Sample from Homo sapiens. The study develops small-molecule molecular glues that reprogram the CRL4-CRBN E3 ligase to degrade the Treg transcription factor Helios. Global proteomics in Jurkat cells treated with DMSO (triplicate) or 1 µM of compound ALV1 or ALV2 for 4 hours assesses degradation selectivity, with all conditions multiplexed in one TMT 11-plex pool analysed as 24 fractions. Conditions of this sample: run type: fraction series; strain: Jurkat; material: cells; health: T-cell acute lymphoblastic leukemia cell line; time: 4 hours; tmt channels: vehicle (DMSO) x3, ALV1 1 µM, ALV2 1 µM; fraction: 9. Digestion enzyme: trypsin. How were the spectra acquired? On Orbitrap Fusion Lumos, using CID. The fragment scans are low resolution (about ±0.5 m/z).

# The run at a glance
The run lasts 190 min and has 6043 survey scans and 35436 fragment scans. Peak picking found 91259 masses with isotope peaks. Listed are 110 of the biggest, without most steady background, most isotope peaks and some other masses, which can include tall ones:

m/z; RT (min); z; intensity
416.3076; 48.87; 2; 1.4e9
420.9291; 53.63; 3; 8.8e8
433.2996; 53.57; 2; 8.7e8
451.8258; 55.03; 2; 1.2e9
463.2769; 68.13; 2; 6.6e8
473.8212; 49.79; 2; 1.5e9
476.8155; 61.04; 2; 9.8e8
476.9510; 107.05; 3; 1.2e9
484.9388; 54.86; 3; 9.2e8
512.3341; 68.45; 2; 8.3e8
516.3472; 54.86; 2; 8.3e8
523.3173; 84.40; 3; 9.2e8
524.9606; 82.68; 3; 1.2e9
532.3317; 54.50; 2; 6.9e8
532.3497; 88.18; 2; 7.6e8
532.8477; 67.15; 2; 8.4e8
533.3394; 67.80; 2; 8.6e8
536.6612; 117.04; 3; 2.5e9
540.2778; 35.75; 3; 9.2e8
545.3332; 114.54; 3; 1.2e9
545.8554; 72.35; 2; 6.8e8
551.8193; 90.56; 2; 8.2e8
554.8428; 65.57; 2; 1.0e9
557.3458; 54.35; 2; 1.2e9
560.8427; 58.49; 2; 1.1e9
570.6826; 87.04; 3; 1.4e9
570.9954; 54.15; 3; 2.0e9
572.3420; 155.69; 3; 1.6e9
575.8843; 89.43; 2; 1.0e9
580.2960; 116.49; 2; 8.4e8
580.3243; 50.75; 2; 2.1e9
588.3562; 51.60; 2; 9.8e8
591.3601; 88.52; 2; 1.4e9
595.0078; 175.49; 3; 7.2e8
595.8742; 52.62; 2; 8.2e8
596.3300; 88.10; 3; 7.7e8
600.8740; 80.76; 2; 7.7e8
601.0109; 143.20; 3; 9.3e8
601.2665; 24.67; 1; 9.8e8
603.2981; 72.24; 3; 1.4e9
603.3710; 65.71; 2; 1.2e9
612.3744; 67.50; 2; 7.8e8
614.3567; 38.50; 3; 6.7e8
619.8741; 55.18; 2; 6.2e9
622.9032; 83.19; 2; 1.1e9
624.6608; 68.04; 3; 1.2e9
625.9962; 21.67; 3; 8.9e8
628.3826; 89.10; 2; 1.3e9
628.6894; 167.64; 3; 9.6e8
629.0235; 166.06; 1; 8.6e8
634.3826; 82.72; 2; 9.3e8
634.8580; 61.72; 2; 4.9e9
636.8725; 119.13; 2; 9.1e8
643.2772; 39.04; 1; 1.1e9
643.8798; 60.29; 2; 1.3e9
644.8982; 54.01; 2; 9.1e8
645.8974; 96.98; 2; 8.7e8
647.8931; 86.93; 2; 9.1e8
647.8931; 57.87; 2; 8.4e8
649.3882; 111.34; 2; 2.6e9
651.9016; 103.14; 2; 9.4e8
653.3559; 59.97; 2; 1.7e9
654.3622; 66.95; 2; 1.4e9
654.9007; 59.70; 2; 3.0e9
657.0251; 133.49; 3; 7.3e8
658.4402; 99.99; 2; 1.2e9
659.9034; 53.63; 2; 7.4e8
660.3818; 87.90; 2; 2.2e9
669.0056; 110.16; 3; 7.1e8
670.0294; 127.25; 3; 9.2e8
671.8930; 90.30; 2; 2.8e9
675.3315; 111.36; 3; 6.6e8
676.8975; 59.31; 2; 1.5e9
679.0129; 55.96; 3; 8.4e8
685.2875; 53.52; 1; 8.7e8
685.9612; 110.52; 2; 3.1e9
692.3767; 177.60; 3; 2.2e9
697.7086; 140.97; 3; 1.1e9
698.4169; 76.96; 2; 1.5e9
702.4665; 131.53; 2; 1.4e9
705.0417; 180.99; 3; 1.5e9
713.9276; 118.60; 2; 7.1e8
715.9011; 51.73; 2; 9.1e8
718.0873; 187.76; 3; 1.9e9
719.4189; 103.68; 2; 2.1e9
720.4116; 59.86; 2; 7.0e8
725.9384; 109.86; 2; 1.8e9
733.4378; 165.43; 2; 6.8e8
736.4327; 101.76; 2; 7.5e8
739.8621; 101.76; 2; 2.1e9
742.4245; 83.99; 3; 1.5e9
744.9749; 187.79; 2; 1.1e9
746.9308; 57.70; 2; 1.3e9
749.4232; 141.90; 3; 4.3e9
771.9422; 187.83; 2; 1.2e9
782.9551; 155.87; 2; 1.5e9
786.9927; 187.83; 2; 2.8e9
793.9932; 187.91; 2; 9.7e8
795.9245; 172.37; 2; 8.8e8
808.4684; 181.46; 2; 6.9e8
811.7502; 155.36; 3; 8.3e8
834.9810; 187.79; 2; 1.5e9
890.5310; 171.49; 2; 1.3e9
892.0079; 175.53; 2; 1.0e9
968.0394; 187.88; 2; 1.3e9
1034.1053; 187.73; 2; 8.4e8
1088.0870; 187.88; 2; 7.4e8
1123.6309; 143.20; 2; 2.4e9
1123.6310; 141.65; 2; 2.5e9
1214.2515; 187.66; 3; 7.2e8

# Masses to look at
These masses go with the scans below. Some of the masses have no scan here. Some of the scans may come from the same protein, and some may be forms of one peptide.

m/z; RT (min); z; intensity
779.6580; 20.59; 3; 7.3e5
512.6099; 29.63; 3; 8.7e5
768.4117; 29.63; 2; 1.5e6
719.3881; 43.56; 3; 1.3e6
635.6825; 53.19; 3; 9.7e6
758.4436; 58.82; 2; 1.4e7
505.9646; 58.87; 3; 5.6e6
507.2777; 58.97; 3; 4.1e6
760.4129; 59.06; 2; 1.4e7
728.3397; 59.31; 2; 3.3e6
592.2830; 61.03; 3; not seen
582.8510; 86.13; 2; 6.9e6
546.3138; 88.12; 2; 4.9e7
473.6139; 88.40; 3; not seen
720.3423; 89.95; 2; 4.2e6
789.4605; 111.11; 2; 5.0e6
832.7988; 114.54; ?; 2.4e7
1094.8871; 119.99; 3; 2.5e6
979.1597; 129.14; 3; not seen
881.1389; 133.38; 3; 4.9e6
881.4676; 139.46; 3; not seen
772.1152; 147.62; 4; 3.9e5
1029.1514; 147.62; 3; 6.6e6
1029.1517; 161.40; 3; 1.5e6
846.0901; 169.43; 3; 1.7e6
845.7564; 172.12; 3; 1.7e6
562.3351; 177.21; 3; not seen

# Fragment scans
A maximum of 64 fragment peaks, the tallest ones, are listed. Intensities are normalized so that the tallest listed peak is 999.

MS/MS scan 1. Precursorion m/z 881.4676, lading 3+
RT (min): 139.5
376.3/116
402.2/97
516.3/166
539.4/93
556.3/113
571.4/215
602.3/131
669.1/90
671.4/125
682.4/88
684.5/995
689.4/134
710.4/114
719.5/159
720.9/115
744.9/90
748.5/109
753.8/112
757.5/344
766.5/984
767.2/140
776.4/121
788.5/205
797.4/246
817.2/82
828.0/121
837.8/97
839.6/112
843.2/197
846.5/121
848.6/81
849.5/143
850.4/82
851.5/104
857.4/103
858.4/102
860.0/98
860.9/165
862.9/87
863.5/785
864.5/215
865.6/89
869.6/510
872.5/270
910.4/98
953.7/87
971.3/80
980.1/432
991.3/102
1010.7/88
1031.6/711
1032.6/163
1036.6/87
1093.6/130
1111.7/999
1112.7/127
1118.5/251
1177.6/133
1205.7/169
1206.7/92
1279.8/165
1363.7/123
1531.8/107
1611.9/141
Annotation:
402.2	y3
602.3	y5
689.4	y6
776.4	y7
863.5	y8
1031.6	y10
1118.5	y11
1205.7	y12
1363.7	y14
682.4	y14²⁺
1531.8	y16
766.5	y16²⁺
817.2	y17²⁺
980.1	y21²⁺
1036.6	y22²⁺
571.4	b3
684.5	b4
953.7	b7
1010.7	b8
1111.7	b9
1279.8	b11
669.1	b12²⁺
719.5	b13²⁺
1611.9	b15
1177.6	b23²⁺
671.4	y6-H2O
757.5	y16-H2O²⁺
710.4	b13-H2O²⁺
864.5	y8 13C
1032.6	y10 13C
1112.7	b9 13C
1206.7	y12 13C
Proposed peptide: (+229.16)-DLILPN(+0.98)GGTPAGTSSPASSSSLLNR, good, 95%
From: Sorting nexin-30 (SNX30, Q5VWJ9)

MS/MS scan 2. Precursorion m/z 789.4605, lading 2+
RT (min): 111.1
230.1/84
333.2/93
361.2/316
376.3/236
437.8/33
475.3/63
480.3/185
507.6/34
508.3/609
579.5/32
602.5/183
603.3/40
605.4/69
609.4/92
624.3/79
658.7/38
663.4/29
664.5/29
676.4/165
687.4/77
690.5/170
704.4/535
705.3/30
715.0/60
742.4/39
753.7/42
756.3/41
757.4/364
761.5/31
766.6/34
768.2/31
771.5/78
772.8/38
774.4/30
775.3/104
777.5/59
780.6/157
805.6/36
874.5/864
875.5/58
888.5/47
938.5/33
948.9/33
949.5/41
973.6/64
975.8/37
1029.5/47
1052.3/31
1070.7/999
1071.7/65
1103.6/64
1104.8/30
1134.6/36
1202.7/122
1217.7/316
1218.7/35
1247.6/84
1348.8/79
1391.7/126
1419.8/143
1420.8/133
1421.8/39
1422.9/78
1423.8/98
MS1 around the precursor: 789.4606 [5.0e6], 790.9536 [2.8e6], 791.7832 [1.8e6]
Annotation:
376.3	y1
475.3	y2
690.5	y4
777.5	y5
874.5	y6
437.8	y6²⁺
973.6	y7
1070.7	y8
1217.7	y9
609.4	y9²⁺
361.2	b1
508.3	b2
605.4	b3
704.4	b4
888.5	b6
1103.6	b8
1202.7	b9
687.4	b4-NH3
333.2	a1
480.3	a2
676.4	a4
780.6	precursor-H2O²⁺
705.3	b4 13C
875.5	y6 13C
1071.7	y8 13C
1104.8	b8 13C
1218.7	y9 13C
Proposed peptide: (+229.16)-MFPVPSSQVK(+229.16), firm, 99%
From: A-kinase anchor protein 11 (AKAP11, Q9UKA4)

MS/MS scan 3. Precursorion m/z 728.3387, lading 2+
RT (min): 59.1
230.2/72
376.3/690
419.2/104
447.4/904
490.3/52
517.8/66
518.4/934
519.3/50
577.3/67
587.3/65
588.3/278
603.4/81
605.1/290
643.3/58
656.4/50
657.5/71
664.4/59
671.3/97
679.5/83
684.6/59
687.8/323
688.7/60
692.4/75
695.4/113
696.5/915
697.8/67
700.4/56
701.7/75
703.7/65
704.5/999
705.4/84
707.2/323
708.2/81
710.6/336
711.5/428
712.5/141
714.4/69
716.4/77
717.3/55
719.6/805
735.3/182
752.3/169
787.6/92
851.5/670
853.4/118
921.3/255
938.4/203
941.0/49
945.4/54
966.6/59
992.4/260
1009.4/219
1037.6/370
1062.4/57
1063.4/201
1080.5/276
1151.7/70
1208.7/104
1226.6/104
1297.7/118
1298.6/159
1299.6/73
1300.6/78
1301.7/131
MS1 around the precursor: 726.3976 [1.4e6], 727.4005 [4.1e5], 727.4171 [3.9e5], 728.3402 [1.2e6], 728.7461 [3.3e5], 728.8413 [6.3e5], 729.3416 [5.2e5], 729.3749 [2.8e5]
Annotation:
376.3	y1
447.4	y2
518.4	y3
704.5	y4
851.5	y5
1037.6	y6
1151.7	y7
1208.7	y8
419.2	b4
752.3	b6
938.4	b7
1009.4	b8
1080.5	b9
230.2	b2-H2O
587.3	b5-H2O
588.3	b5-NH3
735.3	b6-NH3
921.3	b7-NH3
992.4	b8-NH3
1062.4	b9-H2O
1063.4	b9-NH3
577.3	a5
605.1	b5 or y8²⁺
719.6	precursor-H2O²⁺
705.4	y4 13C
Proposed peptide: C(+57.02)SGNWM(+15.99)WAAK(+229.16), firm, 99%
From: Phosphoribosylformylglycinamidine synthase (PFAS, O15067)

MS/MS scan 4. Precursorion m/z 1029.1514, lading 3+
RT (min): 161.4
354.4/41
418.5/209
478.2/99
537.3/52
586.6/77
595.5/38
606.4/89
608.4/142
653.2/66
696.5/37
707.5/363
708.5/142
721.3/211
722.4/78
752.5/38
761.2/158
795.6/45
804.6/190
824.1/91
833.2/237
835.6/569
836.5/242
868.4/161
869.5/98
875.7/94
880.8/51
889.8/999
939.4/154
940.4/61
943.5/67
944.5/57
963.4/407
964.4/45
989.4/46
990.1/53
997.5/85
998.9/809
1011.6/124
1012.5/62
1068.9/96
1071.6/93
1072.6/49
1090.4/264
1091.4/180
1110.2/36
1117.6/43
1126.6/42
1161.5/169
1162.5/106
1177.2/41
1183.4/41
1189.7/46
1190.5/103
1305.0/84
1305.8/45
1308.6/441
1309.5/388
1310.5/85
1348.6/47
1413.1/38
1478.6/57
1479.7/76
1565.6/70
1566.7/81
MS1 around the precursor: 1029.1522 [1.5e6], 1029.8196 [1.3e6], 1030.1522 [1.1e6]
Annotation:
478.2	y4
606.4	y5
721.3	y6
868.4	y7
939.4	y8
1090.4	y9
1161.5	y10
1308.6	y11
1478.6	y13
1565.6	y14
537.3	b3
608.4	b4
707.5	b5
354.4	b5²⁺
835.6	b6
418.5	b6²⁺
1189.7	b10
595.5	b10²⁺
696.5	b12²⁺
761.2	b13²⁺
804.6	b14²⁺
833.2	b15²⁺
889.8	b16²⁺
963.4	b17²⁺
998.9	b18²⁺
1305.0	b23²⁺
1348.6	b24²⁺
795.6	b14-H2O²⁺
824.1	b15-H2O²⁺
708.5	b5 13C
722.4	y6 13C
836.5	b6 13C
869.5	y7 13C
940.4	y8 13C
1091.4	y9 13C
1162.5	y10 13C
1309.5	y11 13C
1566.7	y14 13C
Proposed peptide: (+229.16)-VHAAVQPGSLDSESGIFAC(+47.98)AFDQSESR, good, 90%
From: Pleiotropic regulator 1 (PLRG1, O43660)

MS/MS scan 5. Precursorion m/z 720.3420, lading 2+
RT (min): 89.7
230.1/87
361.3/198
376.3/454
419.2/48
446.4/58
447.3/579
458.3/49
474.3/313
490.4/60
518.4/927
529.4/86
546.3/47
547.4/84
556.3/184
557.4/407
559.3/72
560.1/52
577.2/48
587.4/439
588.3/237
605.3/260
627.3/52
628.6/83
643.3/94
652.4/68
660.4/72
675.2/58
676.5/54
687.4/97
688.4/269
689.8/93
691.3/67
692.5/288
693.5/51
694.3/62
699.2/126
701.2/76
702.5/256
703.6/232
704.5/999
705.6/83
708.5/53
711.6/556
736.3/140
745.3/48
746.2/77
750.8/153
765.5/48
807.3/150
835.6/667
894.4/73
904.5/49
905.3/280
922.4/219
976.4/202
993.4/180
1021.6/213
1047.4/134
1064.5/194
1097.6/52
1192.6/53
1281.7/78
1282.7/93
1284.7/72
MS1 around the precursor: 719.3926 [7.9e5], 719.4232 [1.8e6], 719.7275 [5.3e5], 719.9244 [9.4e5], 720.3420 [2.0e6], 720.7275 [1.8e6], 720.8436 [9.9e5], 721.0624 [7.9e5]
Compared with scan 3, this peptide measures about 15.99 Da lighter. The peaks in common include scan 3's b4, y1, y2, y3 and y4. Shifted by that mass: that scan's b6 to 736.3, b7 to 922.4, b8 to 993.4, b9 to 1064.5, y5 to 835.6.
Annotation:
376.3	y1
447.3	y2
518.4	y3
704.5	y4
835.6	y5
1021.6	y6
1192.6	y8
419.2	b4
605.3	b5
736.3	b6
922.4	b7
993.4	b8
1064.5	b9
687.4	y4-NH3
230.1	b2-H2O
904.5	b7-H2O
905.3	b7-NH3
976.4	b8-NH3
1047.4	b9-NH3
577.2	a5
894.4	a7
711.6	precursor-H2O²⁺
705.6	y4 13C
Proposed peptide: C(+57.02)SGNWMWAAK(+229.16), firm, 99%
From: Phosphoribosylformylglycinamidine synthase (PFAS, O15067)

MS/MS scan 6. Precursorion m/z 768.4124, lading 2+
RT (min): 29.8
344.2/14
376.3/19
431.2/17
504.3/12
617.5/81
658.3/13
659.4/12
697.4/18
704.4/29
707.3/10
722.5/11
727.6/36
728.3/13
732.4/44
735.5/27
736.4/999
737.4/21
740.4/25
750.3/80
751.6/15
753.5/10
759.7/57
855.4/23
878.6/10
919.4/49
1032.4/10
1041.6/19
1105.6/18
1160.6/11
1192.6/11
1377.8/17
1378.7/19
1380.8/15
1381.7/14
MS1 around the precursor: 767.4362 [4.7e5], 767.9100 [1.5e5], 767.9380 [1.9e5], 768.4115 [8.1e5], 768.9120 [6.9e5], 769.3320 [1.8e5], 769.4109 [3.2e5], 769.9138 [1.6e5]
Annotation:
376.3	y1
504.3	y3
617.5	y4
732.4	y5
919.4	b6
1160.6	b9
759.7	precursor-H2O²⁺
Proposed peptide: (+229.16)-NSPM(+15.99)EDLGAK(+229.16), firm, 99%
From: TBC1 domain family member 9B (TBC1D9B, Q66K14)

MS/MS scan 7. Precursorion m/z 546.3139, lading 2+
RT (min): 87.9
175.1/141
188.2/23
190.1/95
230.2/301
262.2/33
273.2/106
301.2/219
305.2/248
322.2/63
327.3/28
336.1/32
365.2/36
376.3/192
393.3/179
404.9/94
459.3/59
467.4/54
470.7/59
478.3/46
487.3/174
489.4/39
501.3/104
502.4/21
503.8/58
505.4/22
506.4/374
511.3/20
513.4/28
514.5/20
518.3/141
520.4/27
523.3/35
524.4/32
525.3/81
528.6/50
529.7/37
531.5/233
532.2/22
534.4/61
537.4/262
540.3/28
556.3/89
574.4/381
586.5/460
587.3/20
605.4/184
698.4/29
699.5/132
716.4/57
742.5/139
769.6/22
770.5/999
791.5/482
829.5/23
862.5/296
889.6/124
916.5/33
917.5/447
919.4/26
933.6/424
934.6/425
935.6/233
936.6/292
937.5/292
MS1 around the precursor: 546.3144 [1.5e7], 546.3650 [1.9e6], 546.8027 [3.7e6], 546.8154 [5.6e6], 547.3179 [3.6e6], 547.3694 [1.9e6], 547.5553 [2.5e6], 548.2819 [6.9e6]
Annotation:
175.1	y1
322.2	y2
518.3	y4
605.4	y5
791.5	y6
301.2	b1
487.3	b2
574.4	b3
770.5	b5
917.5	b6
305.2	y2-NH3
501.3	y4-NH3
556.3	b3-H2O
273.2	a1
459.3	a2
742.5	a5
889.6	a6
537.4	precursor-H2O²⁺
502.4	y4-NH3 13C
Proposed peptide: (+229.16)-AWSPVFR, firm, 98%
From: Translation initiation factor eIF2B subunit epsilon (EIF2B5, Q13144)

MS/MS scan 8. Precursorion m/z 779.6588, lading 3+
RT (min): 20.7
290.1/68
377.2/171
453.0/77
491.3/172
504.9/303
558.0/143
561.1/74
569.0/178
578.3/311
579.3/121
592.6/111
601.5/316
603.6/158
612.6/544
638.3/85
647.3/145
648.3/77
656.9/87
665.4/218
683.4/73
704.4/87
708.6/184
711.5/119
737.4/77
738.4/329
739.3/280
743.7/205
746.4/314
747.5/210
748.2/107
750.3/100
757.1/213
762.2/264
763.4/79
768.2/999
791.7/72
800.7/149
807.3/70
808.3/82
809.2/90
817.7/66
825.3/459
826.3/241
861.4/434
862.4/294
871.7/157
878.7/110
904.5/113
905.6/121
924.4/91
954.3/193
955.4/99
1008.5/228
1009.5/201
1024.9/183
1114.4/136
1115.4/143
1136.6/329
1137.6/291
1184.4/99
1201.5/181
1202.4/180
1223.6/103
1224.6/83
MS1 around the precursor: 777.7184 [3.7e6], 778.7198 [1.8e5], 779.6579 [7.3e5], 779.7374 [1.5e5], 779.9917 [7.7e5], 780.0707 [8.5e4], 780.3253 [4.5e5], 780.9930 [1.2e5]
Annotation:
377.2	y3
491.3	y4
578.3	y5
738.4	y6
825.3	y7
954.3	y8
1114.4	y9
558.0	y9²⁺
1201.5	y10
601.5	y10²⁺
665.4	y11²⁺
647.3	b4
746.4	b5
861.4	b6
1008.5	b7
504.9	b7²⁺
1136.6	b8
1223.6	b9
612.6	b9²⁺
757.1	b11²⁺
800.7	b12²⁺
807.3	y7-H2O
1184.4	y10-NH3
683.4	b10-H2O²⁺
791.7	b12-H2O²⁺
579.3	y5 13C
648.3	b4 13C
826.3	y7 13C
862.4	b6 13C
955.4	y8 13C
1137.6	b8 13C
1224.6	b9 13C
Proposed peptide: (+229.16)-SQSDVDFQSC(+57.02)ESC(+57.02)SNSDR, firm, 99%
From: Ubiquitin carboxyl-terminal hydrolase 33 (USP33, Q8TEY7)

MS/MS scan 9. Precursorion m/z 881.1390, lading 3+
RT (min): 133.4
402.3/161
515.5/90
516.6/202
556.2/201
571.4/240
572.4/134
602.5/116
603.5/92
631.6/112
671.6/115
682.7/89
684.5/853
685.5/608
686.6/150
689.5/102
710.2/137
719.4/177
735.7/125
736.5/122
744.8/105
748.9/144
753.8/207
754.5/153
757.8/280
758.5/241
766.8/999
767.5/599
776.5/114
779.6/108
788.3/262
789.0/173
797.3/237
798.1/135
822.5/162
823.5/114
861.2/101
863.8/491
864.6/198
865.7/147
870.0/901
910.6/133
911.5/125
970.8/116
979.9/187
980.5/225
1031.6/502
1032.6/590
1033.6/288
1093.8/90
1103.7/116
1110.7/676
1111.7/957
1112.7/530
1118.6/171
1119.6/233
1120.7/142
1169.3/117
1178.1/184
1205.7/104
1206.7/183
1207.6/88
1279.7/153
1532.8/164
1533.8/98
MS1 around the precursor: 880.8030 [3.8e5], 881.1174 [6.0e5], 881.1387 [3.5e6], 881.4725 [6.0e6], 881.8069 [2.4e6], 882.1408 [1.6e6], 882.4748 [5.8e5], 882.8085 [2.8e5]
Against scan 1, this peptide measures about 0.99 Da lighter. Shared peaks include scan 1's y5, y6, y7, y10, y11, y12, y14²⁺ and y16²⁺.
Annotation:
402.3	y3
515.5	y4
602.5	y5
689.5	y6
776.5	y7
1031.6	y10
1118.6	y11
1205.7	y12
682.7	y14²⁺
766.8	y16²⁺
571.4	b3
684.5	b4
1110.7	b9
758.5	y7-H2O
1111.7	b22-H2O²⁺
Proposed peptide: (+229.16)-DLILPNGGTPAGTSSPASSSSLLNR, firm, 99%
From: Sorting nexin-30 (SNX30, Q5VWJ9)

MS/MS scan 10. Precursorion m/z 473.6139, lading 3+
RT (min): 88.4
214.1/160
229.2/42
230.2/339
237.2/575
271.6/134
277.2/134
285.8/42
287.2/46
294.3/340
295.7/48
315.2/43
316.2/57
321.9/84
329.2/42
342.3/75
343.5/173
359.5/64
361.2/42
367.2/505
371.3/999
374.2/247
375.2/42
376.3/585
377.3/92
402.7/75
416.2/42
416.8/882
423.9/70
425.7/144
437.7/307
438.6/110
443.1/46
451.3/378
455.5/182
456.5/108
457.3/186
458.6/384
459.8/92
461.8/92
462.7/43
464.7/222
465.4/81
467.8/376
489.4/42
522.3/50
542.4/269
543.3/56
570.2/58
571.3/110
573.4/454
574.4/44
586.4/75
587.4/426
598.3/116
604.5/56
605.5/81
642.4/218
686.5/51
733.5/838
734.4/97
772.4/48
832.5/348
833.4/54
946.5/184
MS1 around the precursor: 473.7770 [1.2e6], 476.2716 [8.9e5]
Annotation:
376.3	y1
237.2	y2²⁺
587.4	y3
294.3	y3²⁺
686.5	y4
423.9	y5²⁺
361.2	b1
573.4	b3
733.5	b4
367.2	b4²⁺
832.5	b5
416.8	b5²⁺
946.5	b6
522.3	b7²⁺
467.8	precursor-H2O³⁺
377.3	y1 13C
574.4	b3 13C
734.4	b4 13C
833.4	b5 13C
Proposed peptide: (+229.16)-MIVC(+57.02)VNPK(+229.16), firm, 99%
From: Kinesin-like protein KIF23 (KIF23, Q02241)

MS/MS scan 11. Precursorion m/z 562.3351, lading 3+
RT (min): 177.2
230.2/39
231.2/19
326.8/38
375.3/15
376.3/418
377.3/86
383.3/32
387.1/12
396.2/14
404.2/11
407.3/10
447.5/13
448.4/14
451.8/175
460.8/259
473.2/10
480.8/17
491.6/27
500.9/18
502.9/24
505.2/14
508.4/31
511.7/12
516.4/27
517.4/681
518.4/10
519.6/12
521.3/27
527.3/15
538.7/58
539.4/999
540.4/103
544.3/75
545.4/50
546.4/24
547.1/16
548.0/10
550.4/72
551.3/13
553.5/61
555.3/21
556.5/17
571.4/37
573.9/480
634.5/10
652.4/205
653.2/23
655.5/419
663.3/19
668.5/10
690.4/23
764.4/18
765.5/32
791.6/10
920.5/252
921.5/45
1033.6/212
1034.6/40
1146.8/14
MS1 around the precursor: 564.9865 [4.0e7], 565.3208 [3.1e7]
Annotation:
376.3	y1
539.4	y2
652.4	y3
326.8	y3²⁺
765.5	y4
383.3	y4²⁺
690.4	b4
920.5	b6
460.8	b6²⁺
1033.6	b7
517.4	b7²⁺
573.9	b8²⁺
521.3	y2-H2O
451.8	b6-H2O²⁺
508.4	b7-H2O²⁺
540.4	y2 13C
921.5	b6 13C
1034.6	b7 13C
Proposed peptide: (+229.16)-FAIETELIYK(+229.16), firm, 99%
From: ATPase MORC2 (MORC2, Q9Y6X9)

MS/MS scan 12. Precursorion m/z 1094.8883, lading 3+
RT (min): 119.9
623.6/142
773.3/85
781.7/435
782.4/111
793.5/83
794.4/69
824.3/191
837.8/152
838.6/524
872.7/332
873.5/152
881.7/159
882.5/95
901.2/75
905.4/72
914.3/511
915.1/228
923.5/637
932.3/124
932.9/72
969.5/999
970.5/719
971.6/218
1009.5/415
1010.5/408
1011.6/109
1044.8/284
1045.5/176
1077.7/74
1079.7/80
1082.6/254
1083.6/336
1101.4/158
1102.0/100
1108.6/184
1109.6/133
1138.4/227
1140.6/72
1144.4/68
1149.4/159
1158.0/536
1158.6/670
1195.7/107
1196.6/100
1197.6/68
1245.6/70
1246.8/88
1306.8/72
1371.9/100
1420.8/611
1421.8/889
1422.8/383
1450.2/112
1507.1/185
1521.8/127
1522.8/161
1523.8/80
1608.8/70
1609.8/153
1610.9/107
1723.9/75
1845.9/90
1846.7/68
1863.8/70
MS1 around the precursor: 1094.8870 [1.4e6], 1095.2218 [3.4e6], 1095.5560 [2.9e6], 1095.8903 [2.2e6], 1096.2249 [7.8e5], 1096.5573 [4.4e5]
Annotation:
969.5	y9
1082.6	y10
1195.7	y11
1420.8	y13
1521.8	y14
1608.8	y15
793.5	b5
1009.5	b7
1108.6	b8
623.6	b9²⁺
781.7	b12²⁺
837.8	b13²⁺
881.7	b14²⁺
932.3	b15²⁺
1044.8	b17²⁺
1101.4	b18²⁺
1158.0	b19²⁺
1845.9	b15-NH3
970.5	y9 13C
1109.6	b8 13C
1196.6	y11 13C
1846.7	b15-NH3 13C
Proposed peptide: (+229.16)-ASEYITDVHSNDLSTPQILPSNEGVNPR, good, 90%
From: Ubiquitin carboxyl-terminal hydrolase 33 (USP33, Q8TEY7)

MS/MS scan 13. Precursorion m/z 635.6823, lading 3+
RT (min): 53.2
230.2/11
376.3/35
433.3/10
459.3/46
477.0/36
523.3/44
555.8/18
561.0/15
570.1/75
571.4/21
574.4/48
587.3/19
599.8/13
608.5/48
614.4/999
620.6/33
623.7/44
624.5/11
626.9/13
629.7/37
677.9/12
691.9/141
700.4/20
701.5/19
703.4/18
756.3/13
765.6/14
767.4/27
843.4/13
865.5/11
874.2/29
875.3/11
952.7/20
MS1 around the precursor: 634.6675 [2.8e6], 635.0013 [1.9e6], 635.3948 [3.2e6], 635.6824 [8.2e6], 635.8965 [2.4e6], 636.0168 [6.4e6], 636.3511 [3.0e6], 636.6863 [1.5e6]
Annotation:
376.3	y1
523.3	y2
767.4	y4
571.4	y7²⁺
865.5	b6
952.7	b7
477.0	b7²⁺
570.1	b8²⁺
691.9	b10²⁺
629.7	precursor-H2O³⁺
Proposed peptide: (+229.16)-RPLPATSWEDM(+15.99)K(+229.16), firm, 99%
From: Zinc finger CCHC domain-containing protein 9 (ZCCHC9, Q8N567)

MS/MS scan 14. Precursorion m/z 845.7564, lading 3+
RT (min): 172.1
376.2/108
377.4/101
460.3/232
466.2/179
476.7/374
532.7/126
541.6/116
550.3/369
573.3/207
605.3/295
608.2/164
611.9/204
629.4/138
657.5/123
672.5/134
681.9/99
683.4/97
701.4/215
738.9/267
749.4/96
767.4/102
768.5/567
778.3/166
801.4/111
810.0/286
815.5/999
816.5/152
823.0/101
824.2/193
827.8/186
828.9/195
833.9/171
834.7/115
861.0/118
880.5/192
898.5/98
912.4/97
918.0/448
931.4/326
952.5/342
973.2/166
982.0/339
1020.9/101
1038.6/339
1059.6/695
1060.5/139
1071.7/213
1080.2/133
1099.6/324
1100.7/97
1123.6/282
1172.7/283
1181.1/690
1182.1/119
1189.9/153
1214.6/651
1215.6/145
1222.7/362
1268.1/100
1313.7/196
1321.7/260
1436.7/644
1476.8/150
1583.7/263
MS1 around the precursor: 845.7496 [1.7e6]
Annotation:
460.3	y4
573.3	y5
701.4	y6
815.5	y7
952.5	y8
1099.6	y9
550.3	y9²⁺
1214.6	y10
608.2	y10²⁺
1313.7	y11
657.5	y11²⁺
1476.8	y12
738.9	y12²⁺
1080.2	y17²⁺
605.3	b3
768.5	b4
931.4	b5
1059.6	b6
1222.7	b7
1321.7	b8
1436.7	b9
1583.7	b10
861.0	b11²⁺
918.0	b12²⁺
982.0	b13²⁺
1038.6	b14²⁺
1123.6	b16²⁺
1181.1	b17²⁺
973.2	b13-H2O²⁺
816.5	y7 13C
1060.5	b6 13C
1100.7	y9 13C
1215.6	y10 13C
Proposed peptide: (+229.16)-FVEYYQYVDFHNQLGLDR, firm, 99%
From: DNA excision repair protein ERCC-5 (ERCC5, P28715)

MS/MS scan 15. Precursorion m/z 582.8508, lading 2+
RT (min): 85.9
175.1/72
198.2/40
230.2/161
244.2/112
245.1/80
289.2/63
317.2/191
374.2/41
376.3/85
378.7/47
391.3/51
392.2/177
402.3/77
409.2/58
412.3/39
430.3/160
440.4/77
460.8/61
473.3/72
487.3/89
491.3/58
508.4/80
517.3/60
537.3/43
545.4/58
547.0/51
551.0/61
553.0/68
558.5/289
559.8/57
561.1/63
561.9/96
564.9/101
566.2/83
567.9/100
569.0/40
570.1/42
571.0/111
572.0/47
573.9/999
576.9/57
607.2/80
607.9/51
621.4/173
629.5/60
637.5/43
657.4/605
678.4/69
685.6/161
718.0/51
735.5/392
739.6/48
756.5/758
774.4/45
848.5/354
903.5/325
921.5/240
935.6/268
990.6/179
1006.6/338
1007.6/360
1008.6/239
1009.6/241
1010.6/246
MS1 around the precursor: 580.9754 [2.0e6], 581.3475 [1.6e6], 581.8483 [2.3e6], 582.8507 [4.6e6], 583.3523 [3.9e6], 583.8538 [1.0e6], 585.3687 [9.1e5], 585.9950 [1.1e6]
Annotation:
175.1	y1
409.2	y3
508.4	y4
678.4	y6
735.5	y7
848.5	y8
317.2	b1
430.3	b2
487.3	b3
558.5	b4
657.4	b5
756.5	b6
903.5	b7
990.6	b8
244.2	y2-H2O
391.3	y3-H2O
392.2	y3-NH3
491.3	y4-NH3
412.3	b2-H2O
289.2	a1
402.3	a2
629.5	a5
573.9	precursor-H2O²⁺
Proposed peptide: (+229.16)-SLGAVVFSR, firm, 99%
From: Protein Mis18-beta (OIP5, O43482)

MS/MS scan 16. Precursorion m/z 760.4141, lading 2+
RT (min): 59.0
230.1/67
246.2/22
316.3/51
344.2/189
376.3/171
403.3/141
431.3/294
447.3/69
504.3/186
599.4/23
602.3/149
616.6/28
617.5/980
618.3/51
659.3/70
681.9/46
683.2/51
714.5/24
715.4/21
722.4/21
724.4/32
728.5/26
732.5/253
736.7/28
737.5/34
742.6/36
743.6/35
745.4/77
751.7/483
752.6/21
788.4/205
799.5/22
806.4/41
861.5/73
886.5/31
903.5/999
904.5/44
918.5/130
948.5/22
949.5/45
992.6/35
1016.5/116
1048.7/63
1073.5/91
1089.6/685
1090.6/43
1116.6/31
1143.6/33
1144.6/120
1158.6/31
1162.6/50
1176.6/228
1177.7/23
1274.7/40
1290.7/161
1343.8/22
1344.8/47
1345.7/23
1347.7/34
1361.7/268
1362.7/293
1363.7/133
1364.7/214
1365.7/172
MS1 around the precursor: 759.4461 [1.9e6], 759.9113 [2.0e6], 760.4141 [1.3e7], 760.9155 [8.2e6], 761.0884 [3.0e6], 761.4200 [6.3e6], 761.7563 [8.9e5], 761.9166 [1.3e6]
Against scan 6, the neutral mass is about 16.00 Da lighter. Recurring here: scan 6's y1, y3, y4 and y5. Shifted by that mass: that scan's b6 to 903.5, b9 to 1144.6.
Annotation:
376.3	y1
447.3	y2
504.3	y3
617.5	y4
732.5	y5
861.5	y6
992.6	y7
1089.6	y8
1176.6	y9
344.2	b1
431.3	b2
659.3	b4
788.4	b5
903.5	b6
1016.5	b7
1073.5	b8
1144.6	b9
599.4	y4-H2O
714.5	y5-H2O
1158.6	y9-H2O
886.5	b6-NH3
316.3	a1
403.3	a2
1116.6	a9
751.7	precursor-H2O²⁺
618.3	y4 13C
904.5	b6 13C
1090.6	y8 13C
1177.7	y9 13C
Proposed peptide: (+229.16)-NSPMEDLGAK(+229.16), firm, 99%
From: TBC1 domain family member 9B (TBC1D9B, Q66K14)

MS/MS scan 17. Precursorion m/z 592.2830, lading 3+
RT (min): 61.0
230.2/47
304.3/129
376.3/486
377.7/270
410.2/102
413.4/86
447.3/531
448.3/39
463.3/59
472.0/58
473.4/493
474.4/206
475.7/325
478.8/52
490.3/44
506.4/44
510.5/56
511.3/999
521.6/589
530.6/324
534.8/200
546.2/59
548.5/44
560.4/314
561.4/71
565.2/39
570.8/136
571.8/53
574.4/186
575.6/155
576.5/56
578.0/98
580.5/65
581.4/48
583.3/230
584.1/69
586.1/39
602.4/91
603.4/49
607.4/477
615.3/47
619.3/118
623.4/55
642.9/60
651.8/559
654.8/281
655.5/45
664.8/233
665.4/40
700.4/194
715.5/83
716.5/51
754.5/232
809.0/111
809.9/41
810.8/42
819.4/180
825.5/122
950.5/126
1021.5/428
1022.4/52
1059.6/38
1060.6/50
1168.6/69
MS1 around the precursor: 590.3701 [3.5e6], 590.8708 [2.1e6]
Annotation:
376.3	y1
447.3	y2
607.4	y3
304.3	y3²⁺
754.5	y4
825.5	y5
413.4	y5²⁺
478.8	y6²⁺
651.8	y9²⁺
819.4	b5
410.2	b5²⁺
950.5	b6
475.7	b6²⁺
1021.5	b7
511.3	b7²⁺
1168.6	b8
664.8	b9²⁺
448.3	y2 13C
1022.4	b7 13C
Proposed peptide: (+229.16)-EDC(+57.02)NAMAFC(+57.02)AK(+229.16), firm, 99%
From: Tyrosine-protein kinase JAK1 (JAK1, P23458)

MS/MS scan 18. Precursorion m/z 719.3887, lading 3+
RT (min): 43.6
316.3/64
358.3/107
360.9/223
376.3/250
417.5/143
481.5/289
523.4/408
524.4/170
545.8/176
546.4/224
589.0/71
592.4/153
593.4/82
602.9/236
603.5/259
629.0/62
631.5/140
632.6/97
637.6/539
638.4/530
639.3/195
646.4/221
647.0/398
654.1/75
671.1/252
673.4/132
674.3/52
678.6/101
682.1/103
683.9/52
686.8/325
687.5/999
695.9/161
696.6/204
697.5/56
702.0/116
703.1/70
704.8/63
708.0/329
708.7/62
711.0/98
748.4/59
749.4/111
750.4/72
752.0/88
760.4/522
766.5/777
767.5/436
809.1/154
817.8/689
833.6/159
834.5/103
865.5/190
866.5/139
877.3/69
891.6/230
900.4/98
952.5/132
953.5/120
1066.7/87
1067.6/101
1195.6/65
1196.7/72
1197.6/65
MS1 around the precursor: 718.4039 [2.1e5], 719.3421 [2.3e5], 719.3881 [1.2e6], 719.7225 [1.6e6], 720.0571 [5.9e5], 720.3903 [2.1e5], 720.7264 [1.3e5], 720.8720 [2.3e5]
Annotation:
376.3	y1
523.4	y2
638.4	y3
766.5	y4
865.5	y5
952.5	y6
1066.7	y7
1195.6	y8
900.4	y13²⁺
358.3	b1
592.4	b3
360.9	b4²⁺
833.6	b5
417.5	b5²⁺
481.5	b6²⁺
545.8	b7²⁺
602.9	b8²⁺
646.4	b9²⁺
695.9	b10²⁺
760.4	b11²⁺
817.8	b12²⁺
748.4	y4-H2O
749.4	y4-NH3
686.8	b10-H2O²⁺
524.4	y2 13C
639.3	y3 13C
767.5	y4 13C
834.5	b5 13C
Proposed peptide: (+229.16)-QPHQIQENSVQDFK(+229.16), firm, 99%
From: Ubiquitin carboxyl-terminal hydrolase 33 (USP33, Q8TEY7)

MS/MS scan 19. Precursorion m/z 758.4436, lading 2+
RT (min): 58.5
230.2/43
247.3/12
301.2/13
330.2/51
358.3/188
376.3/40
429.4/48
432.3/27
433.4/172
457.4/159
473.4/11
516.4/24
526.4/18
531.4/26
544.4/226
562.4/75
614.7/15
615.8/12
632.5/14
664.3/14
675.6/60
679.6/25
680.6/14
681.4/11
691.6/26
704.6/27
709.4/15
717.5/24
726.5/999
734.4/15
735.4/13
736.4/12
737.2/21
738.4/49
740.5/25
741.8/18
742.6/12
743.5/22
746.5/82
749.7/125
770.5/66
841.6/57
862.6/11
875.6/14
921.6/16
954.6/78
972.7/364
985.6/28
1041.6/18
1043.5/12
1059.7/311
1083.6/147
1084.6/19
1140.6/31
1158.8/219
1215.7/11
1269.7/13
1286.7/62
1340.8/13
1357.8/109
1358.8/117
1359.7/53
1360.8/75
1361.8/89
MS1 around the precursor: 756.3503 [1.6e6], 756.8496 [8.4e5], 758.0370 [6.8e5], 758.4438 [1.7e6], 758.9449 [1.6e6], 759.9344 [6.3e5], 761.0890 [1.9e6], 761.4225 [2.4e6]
Annotation:
376.3	y1
433.4	y2
562.4	y3
675.6	y4
746.5	y5
972.7	y7
1059.7	y8
1158.8	y9
358.3	b1
457.4	b2
544.4	b3
770.5	b5
841.6	b6
1083.6	b8
1140.6	b9
330.2	a1
429.4	a2
516.4	a3
749.7	precursor-H2O²⁺
1084.6	b8 13C
Proposed peptide: (+229.16)-QVSPEALEGK(+229.16), firm, 99%
From: DNA excision repair protein ERCC-5 (ERCC5, P28715)

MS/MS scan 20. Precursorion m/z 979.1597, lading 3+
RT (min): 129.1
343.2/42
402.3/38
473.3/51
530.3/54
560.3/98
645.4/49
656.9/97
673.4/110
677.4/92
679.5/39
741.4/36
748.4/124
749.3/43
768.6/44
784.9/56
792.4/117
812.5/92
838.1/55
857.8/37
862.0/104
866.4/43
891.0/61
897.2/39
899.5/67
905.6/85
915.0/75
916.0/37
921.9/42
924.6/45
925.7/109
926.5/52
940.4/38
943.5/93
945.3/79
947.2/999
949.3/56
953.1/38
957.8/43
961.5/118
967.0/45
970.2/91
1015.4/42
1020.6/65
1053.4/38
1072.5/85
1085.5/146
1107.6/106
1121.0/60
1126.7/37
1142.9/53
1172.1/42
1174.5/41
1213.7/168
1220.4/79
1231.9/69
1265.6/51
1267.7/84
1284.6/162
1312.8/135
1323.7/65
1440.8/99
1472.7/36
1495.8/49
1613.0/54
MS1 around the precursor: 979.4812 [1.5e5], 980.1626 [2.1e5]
Annotation:
402.3	y3
473.3	y4
530.3	y5
677.4	y6
792.4	y7
905.6	y8
1020.6	y9
1107.6	y10
1323.7	y12
1495.8	y14
748.4	y14²⁺
862.0	y16²⁺
343.2	b1
741.4	b7
899.5	b9
1085.5	b11
1213.7	b12
1312.8	b13
656.9	b13²⁺
1440.8	b14
1613.0	b16
915.0	b18²⁺
1072.5	b21²⁺
1267.7	b25²⁺
812.5	b8 or y15²⁺
Proposed peptide: (+229.16)-IGVGGGAASSVQVQGDN(+0.98)TSDLDFGAVQR, good, 95%
From: Phosphoribosylformylglycinamidine synthase (PFAS, O15067)

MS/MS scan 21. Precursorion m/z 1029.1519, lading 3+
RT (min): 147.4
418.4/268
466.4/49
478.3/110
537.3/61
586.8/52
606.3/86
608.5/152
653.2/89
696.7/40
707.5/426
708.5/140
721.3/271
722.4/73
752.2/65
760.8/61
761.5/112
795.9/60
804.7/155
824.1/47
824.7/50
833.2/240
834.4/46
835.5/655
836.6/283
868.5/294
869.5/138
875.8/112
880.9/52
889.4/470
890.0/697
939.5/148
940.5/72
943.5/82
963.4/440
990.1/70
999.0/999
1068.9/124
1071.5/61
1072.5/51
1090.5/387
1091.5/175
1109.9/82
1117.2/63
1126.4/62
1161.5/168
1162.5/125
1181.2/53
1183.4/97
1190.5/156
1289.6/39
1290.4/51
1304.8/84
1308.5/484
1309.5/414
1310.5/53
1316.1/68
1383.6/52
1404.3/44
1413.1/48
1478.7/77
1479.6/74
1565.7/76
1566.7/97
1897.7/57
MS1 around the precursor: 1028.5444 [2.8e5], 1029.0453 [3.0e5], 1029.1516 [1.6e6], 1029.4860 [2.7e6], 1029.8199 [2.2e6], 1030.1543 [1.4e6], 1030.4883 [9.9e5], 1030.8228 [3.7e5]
The same precursor as scan 4, but 14 min earlier. Recurring here: that scan's y6, y7, y8, y9, y10, y11, y13 and y14.
Annotation:
478.3	y4
606.3	y5
721.3	y6
868.5	y7
939.5	y8
1090.5	y9
1161.5	y10
1308.5	y11
1478.7	y13
1565.7	y14
466.4	b2
537.3	b3
608.5	b4
707.5	b5
835.5	b6
418.4	b6²⁺
653.2	b11²⁺
696.7	b12²⁺
804.7	b14²⁺
833.2	b15²⁺
889.4	b16²⁺
963.4	b17²⁺
999.0	b18²⁺
1109.9	b20²⁺
1183.4	b21²⁺
1117.2	y21-H2O²⁺
1181.2	y22-H2O²⁺
752.2	b13-H2O²⁺
824.1	b15-H2O²⁺
1304.8	b23²⁺ or b11
708.5	b5 13C
722.4	y6 13C
836.6	b6 13C
869.5	y7 13C
940.5	y8 13C
1091.5	y9 13C
1162.5	y10 13C
1309.5	y11 13C
1479.6	y13 13C
Proposed peptide: (+229.16)-VHAAVQPGSLDSESGIFAC(+47.98)AFDQSESR, good, 90%
From: Pleiotropic regulator 1 (PLRG1, O43660)

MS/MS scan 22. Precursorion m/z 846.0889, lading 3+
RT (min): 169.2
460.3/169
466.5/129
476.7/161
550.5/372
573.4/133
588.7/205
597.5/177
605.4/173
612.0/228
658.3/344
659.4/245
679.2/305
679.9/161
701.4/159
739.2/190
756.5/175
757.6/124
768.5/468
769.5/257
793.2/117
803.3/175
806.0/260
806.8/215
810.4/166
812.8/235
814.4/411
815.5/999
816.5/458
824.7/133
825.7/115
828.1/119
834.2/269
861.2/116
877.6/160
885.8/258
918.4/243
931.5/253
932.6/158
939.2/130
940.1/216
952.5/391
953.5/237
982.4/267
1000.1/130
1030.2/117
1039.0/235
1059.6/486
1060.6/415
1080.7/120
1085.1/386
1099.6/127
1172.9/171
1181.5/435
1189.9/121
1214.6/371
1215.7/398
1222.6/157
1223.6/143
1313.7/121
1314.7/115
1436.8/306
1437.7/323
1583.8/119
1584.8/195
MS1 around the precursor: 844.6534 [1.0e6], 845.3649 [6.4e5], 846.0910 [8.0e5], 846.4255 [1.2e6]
Against scan 14, the neutral mass is about 1.00 Da heavier. Shared peaks include scan 14's y6, y7, y8, y9, y9²⁺, y10, y11 and y12²⁺.
Annotation:
460.3	y4
573.4	y5
701.4	y6
815.5	y7
952.5	y8
1099.6	y9
550.5	y9²⁺
1214.6	y10
1313.7	y11
739.2	y12²⁺
803.3	y13²⁺
1080.7	y17²⁺
605.4	b3
768.5	b4
931.5	b5
1437.7	b9
1584.8	b10
793.2	b10²⁺
918.4	b12²⁺
982.4	b13²⁺
1039.0	b14²⁺
1181.5	b17²⁺
1030.2	b14-H2O²⁺
769.5	b4 13C
816.5	y7 13C
932.6	b5 13C
953.5	y8 13C
1314.7	y11 13C
Proposed peptide: (+229.16)-FVEYYQ(+0.98)YVDFHNQLGLDR, fair, 65%; (+229.16)-FVEYYQYVDFHNQLGLDR at M+1, speculative, 15%; (+229.16)-FVEYYQYVDFHN(+0.98)QLGLDR, speculative, 10%
A deamidated peptide is hard to tell from a heavier isotope of the unmodified one.
From: DNA excision repair protein ERCC-5 (ERCC5, P28715)

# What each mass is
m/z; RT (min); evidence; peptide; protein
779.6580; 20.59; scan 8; (+229.16)-SQSDVDFQSC(+57.02)ESC(+57.02)SNSDR; USP33
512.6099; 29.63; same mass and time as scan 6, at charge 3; (+229.16)-NSPM(+15.99)EDLGAK(+229.16); TBC1D9B
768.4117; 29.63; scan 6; (+229.16)-NSPM(+15.99)EDLGAK(+229.16); TBC1D9B
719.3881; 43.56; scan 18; (+229.16)-QPHQIQENSVQDFK(+229.16); USP33
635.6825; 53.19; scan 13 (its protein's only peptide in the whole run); (+229.16)-RPLPATSWEDM(+15.99)K(+229.16); ZCCHC9 (rests on one peptide)
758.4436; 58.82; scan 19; (+229.16)-QVSPEALEGK(+229.16); ERCC5
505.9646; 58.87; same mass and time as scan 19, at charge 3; (+229.16)-QVSPEALEGK(+229.16); ERCC5
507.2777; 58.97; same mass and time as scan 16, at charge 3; (+229.16)-NSPMEDLGAK(+229.16); TBC1D9B
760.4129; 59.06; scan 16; (+229.16)-NSPMEDLGAK(+229.16); TBC1D9B
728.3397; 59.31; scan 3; C(+57.02)SGNWM(+15.99)WAAK(+229.16); PFAS
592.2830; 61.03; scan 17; (+229.16)-EDC(+57.02)NAMAFC(+57.02)AK(+229.16); JAK1
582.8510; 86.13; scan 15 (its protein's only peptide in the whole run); (+229.16)-SLGAVVFSR; OIP5 (rests on one peptide)
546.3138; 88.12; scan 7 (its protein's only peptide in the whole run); (+229.16)-AWSPVFR; EIF2B5 (rests on one peptide)
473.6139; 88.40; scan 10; (+229.16)-MIVC(+57.02)VNPK(+229.16); KIF23
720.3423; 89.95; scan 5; C(+57.02)SGNWMWAAK(+229.16); PFAS
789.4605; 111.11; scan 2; (+229.16)-MFPVPSSQVK(+229.16); AKAP11
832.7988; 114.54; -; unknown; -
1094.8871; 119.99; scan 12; (+229.16)-ASEYITDVHSNDLSTPQILPSNEGVNPR; USP33
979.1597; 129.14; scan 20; (+229.16)-IGVGGGAASSVQVQGDN(+0.98)TSDLDFGAVQR; PFAS
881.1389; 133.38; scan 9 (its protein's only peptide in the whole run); (+229.16)-DLILPNGGTPAGTSSPASSSSLLNR; SNX30 (rests on one peptide)
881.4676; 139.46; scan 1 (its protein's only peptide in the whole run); (+229.16)-DLILPN(+0.98)GGTPAGTSSPASSSSLLNR; SNX30 (rests on one peptide)
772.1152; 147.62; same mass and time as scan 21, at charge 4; (+229.16)-VHAAVQPGSLDSESGIFAC(+47.98)AFDQSESR; PLRG1
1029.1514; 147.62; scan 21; (+229.16)-VHAAVQPGSLDSESGIFAC(+47.98)AFDQSESR; PLRG1
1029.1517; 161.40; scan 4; (+229.16)-VHAAVQPGSLDSESGIFAC(+47.98)AFDQSESR; PLRG1
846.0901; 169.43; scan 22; (+229.16)-FVEYYQ(+0.98)YVDFHNQLGLDR (uncertain); ERCC5
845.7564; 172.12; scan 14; (+229.16)-FVEYYQYVDFHNQLGLDR; ERCC5
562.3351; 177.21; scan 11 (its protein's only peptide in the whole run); (+229.16)-FAIETELIYK(+229.16); MORC2 (rests on one peptide)

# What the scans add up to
- Scans 3, 5 and 20: 2 peptides of Phosphoribosylformylglycinamidine synthase (PFAS, O15067). These scans cover residues 459-486 and 764-773 of its 1338 residues.
- Scans 8, 12 and 18: 3 peptides of Ubiquitin carboxyl-terminal hydrolase 33 (USP33, Q8TEY7). These scans cover residues 138-151, 312-329 and 408-435 of its 942 residues.
- Scans 14, 19 and 22: 2 peptides of DNA excision repair protein ERCC-5 (ERCC5, P28715). These scans cover residues 16-25 and 831-848 of its 1186 residues.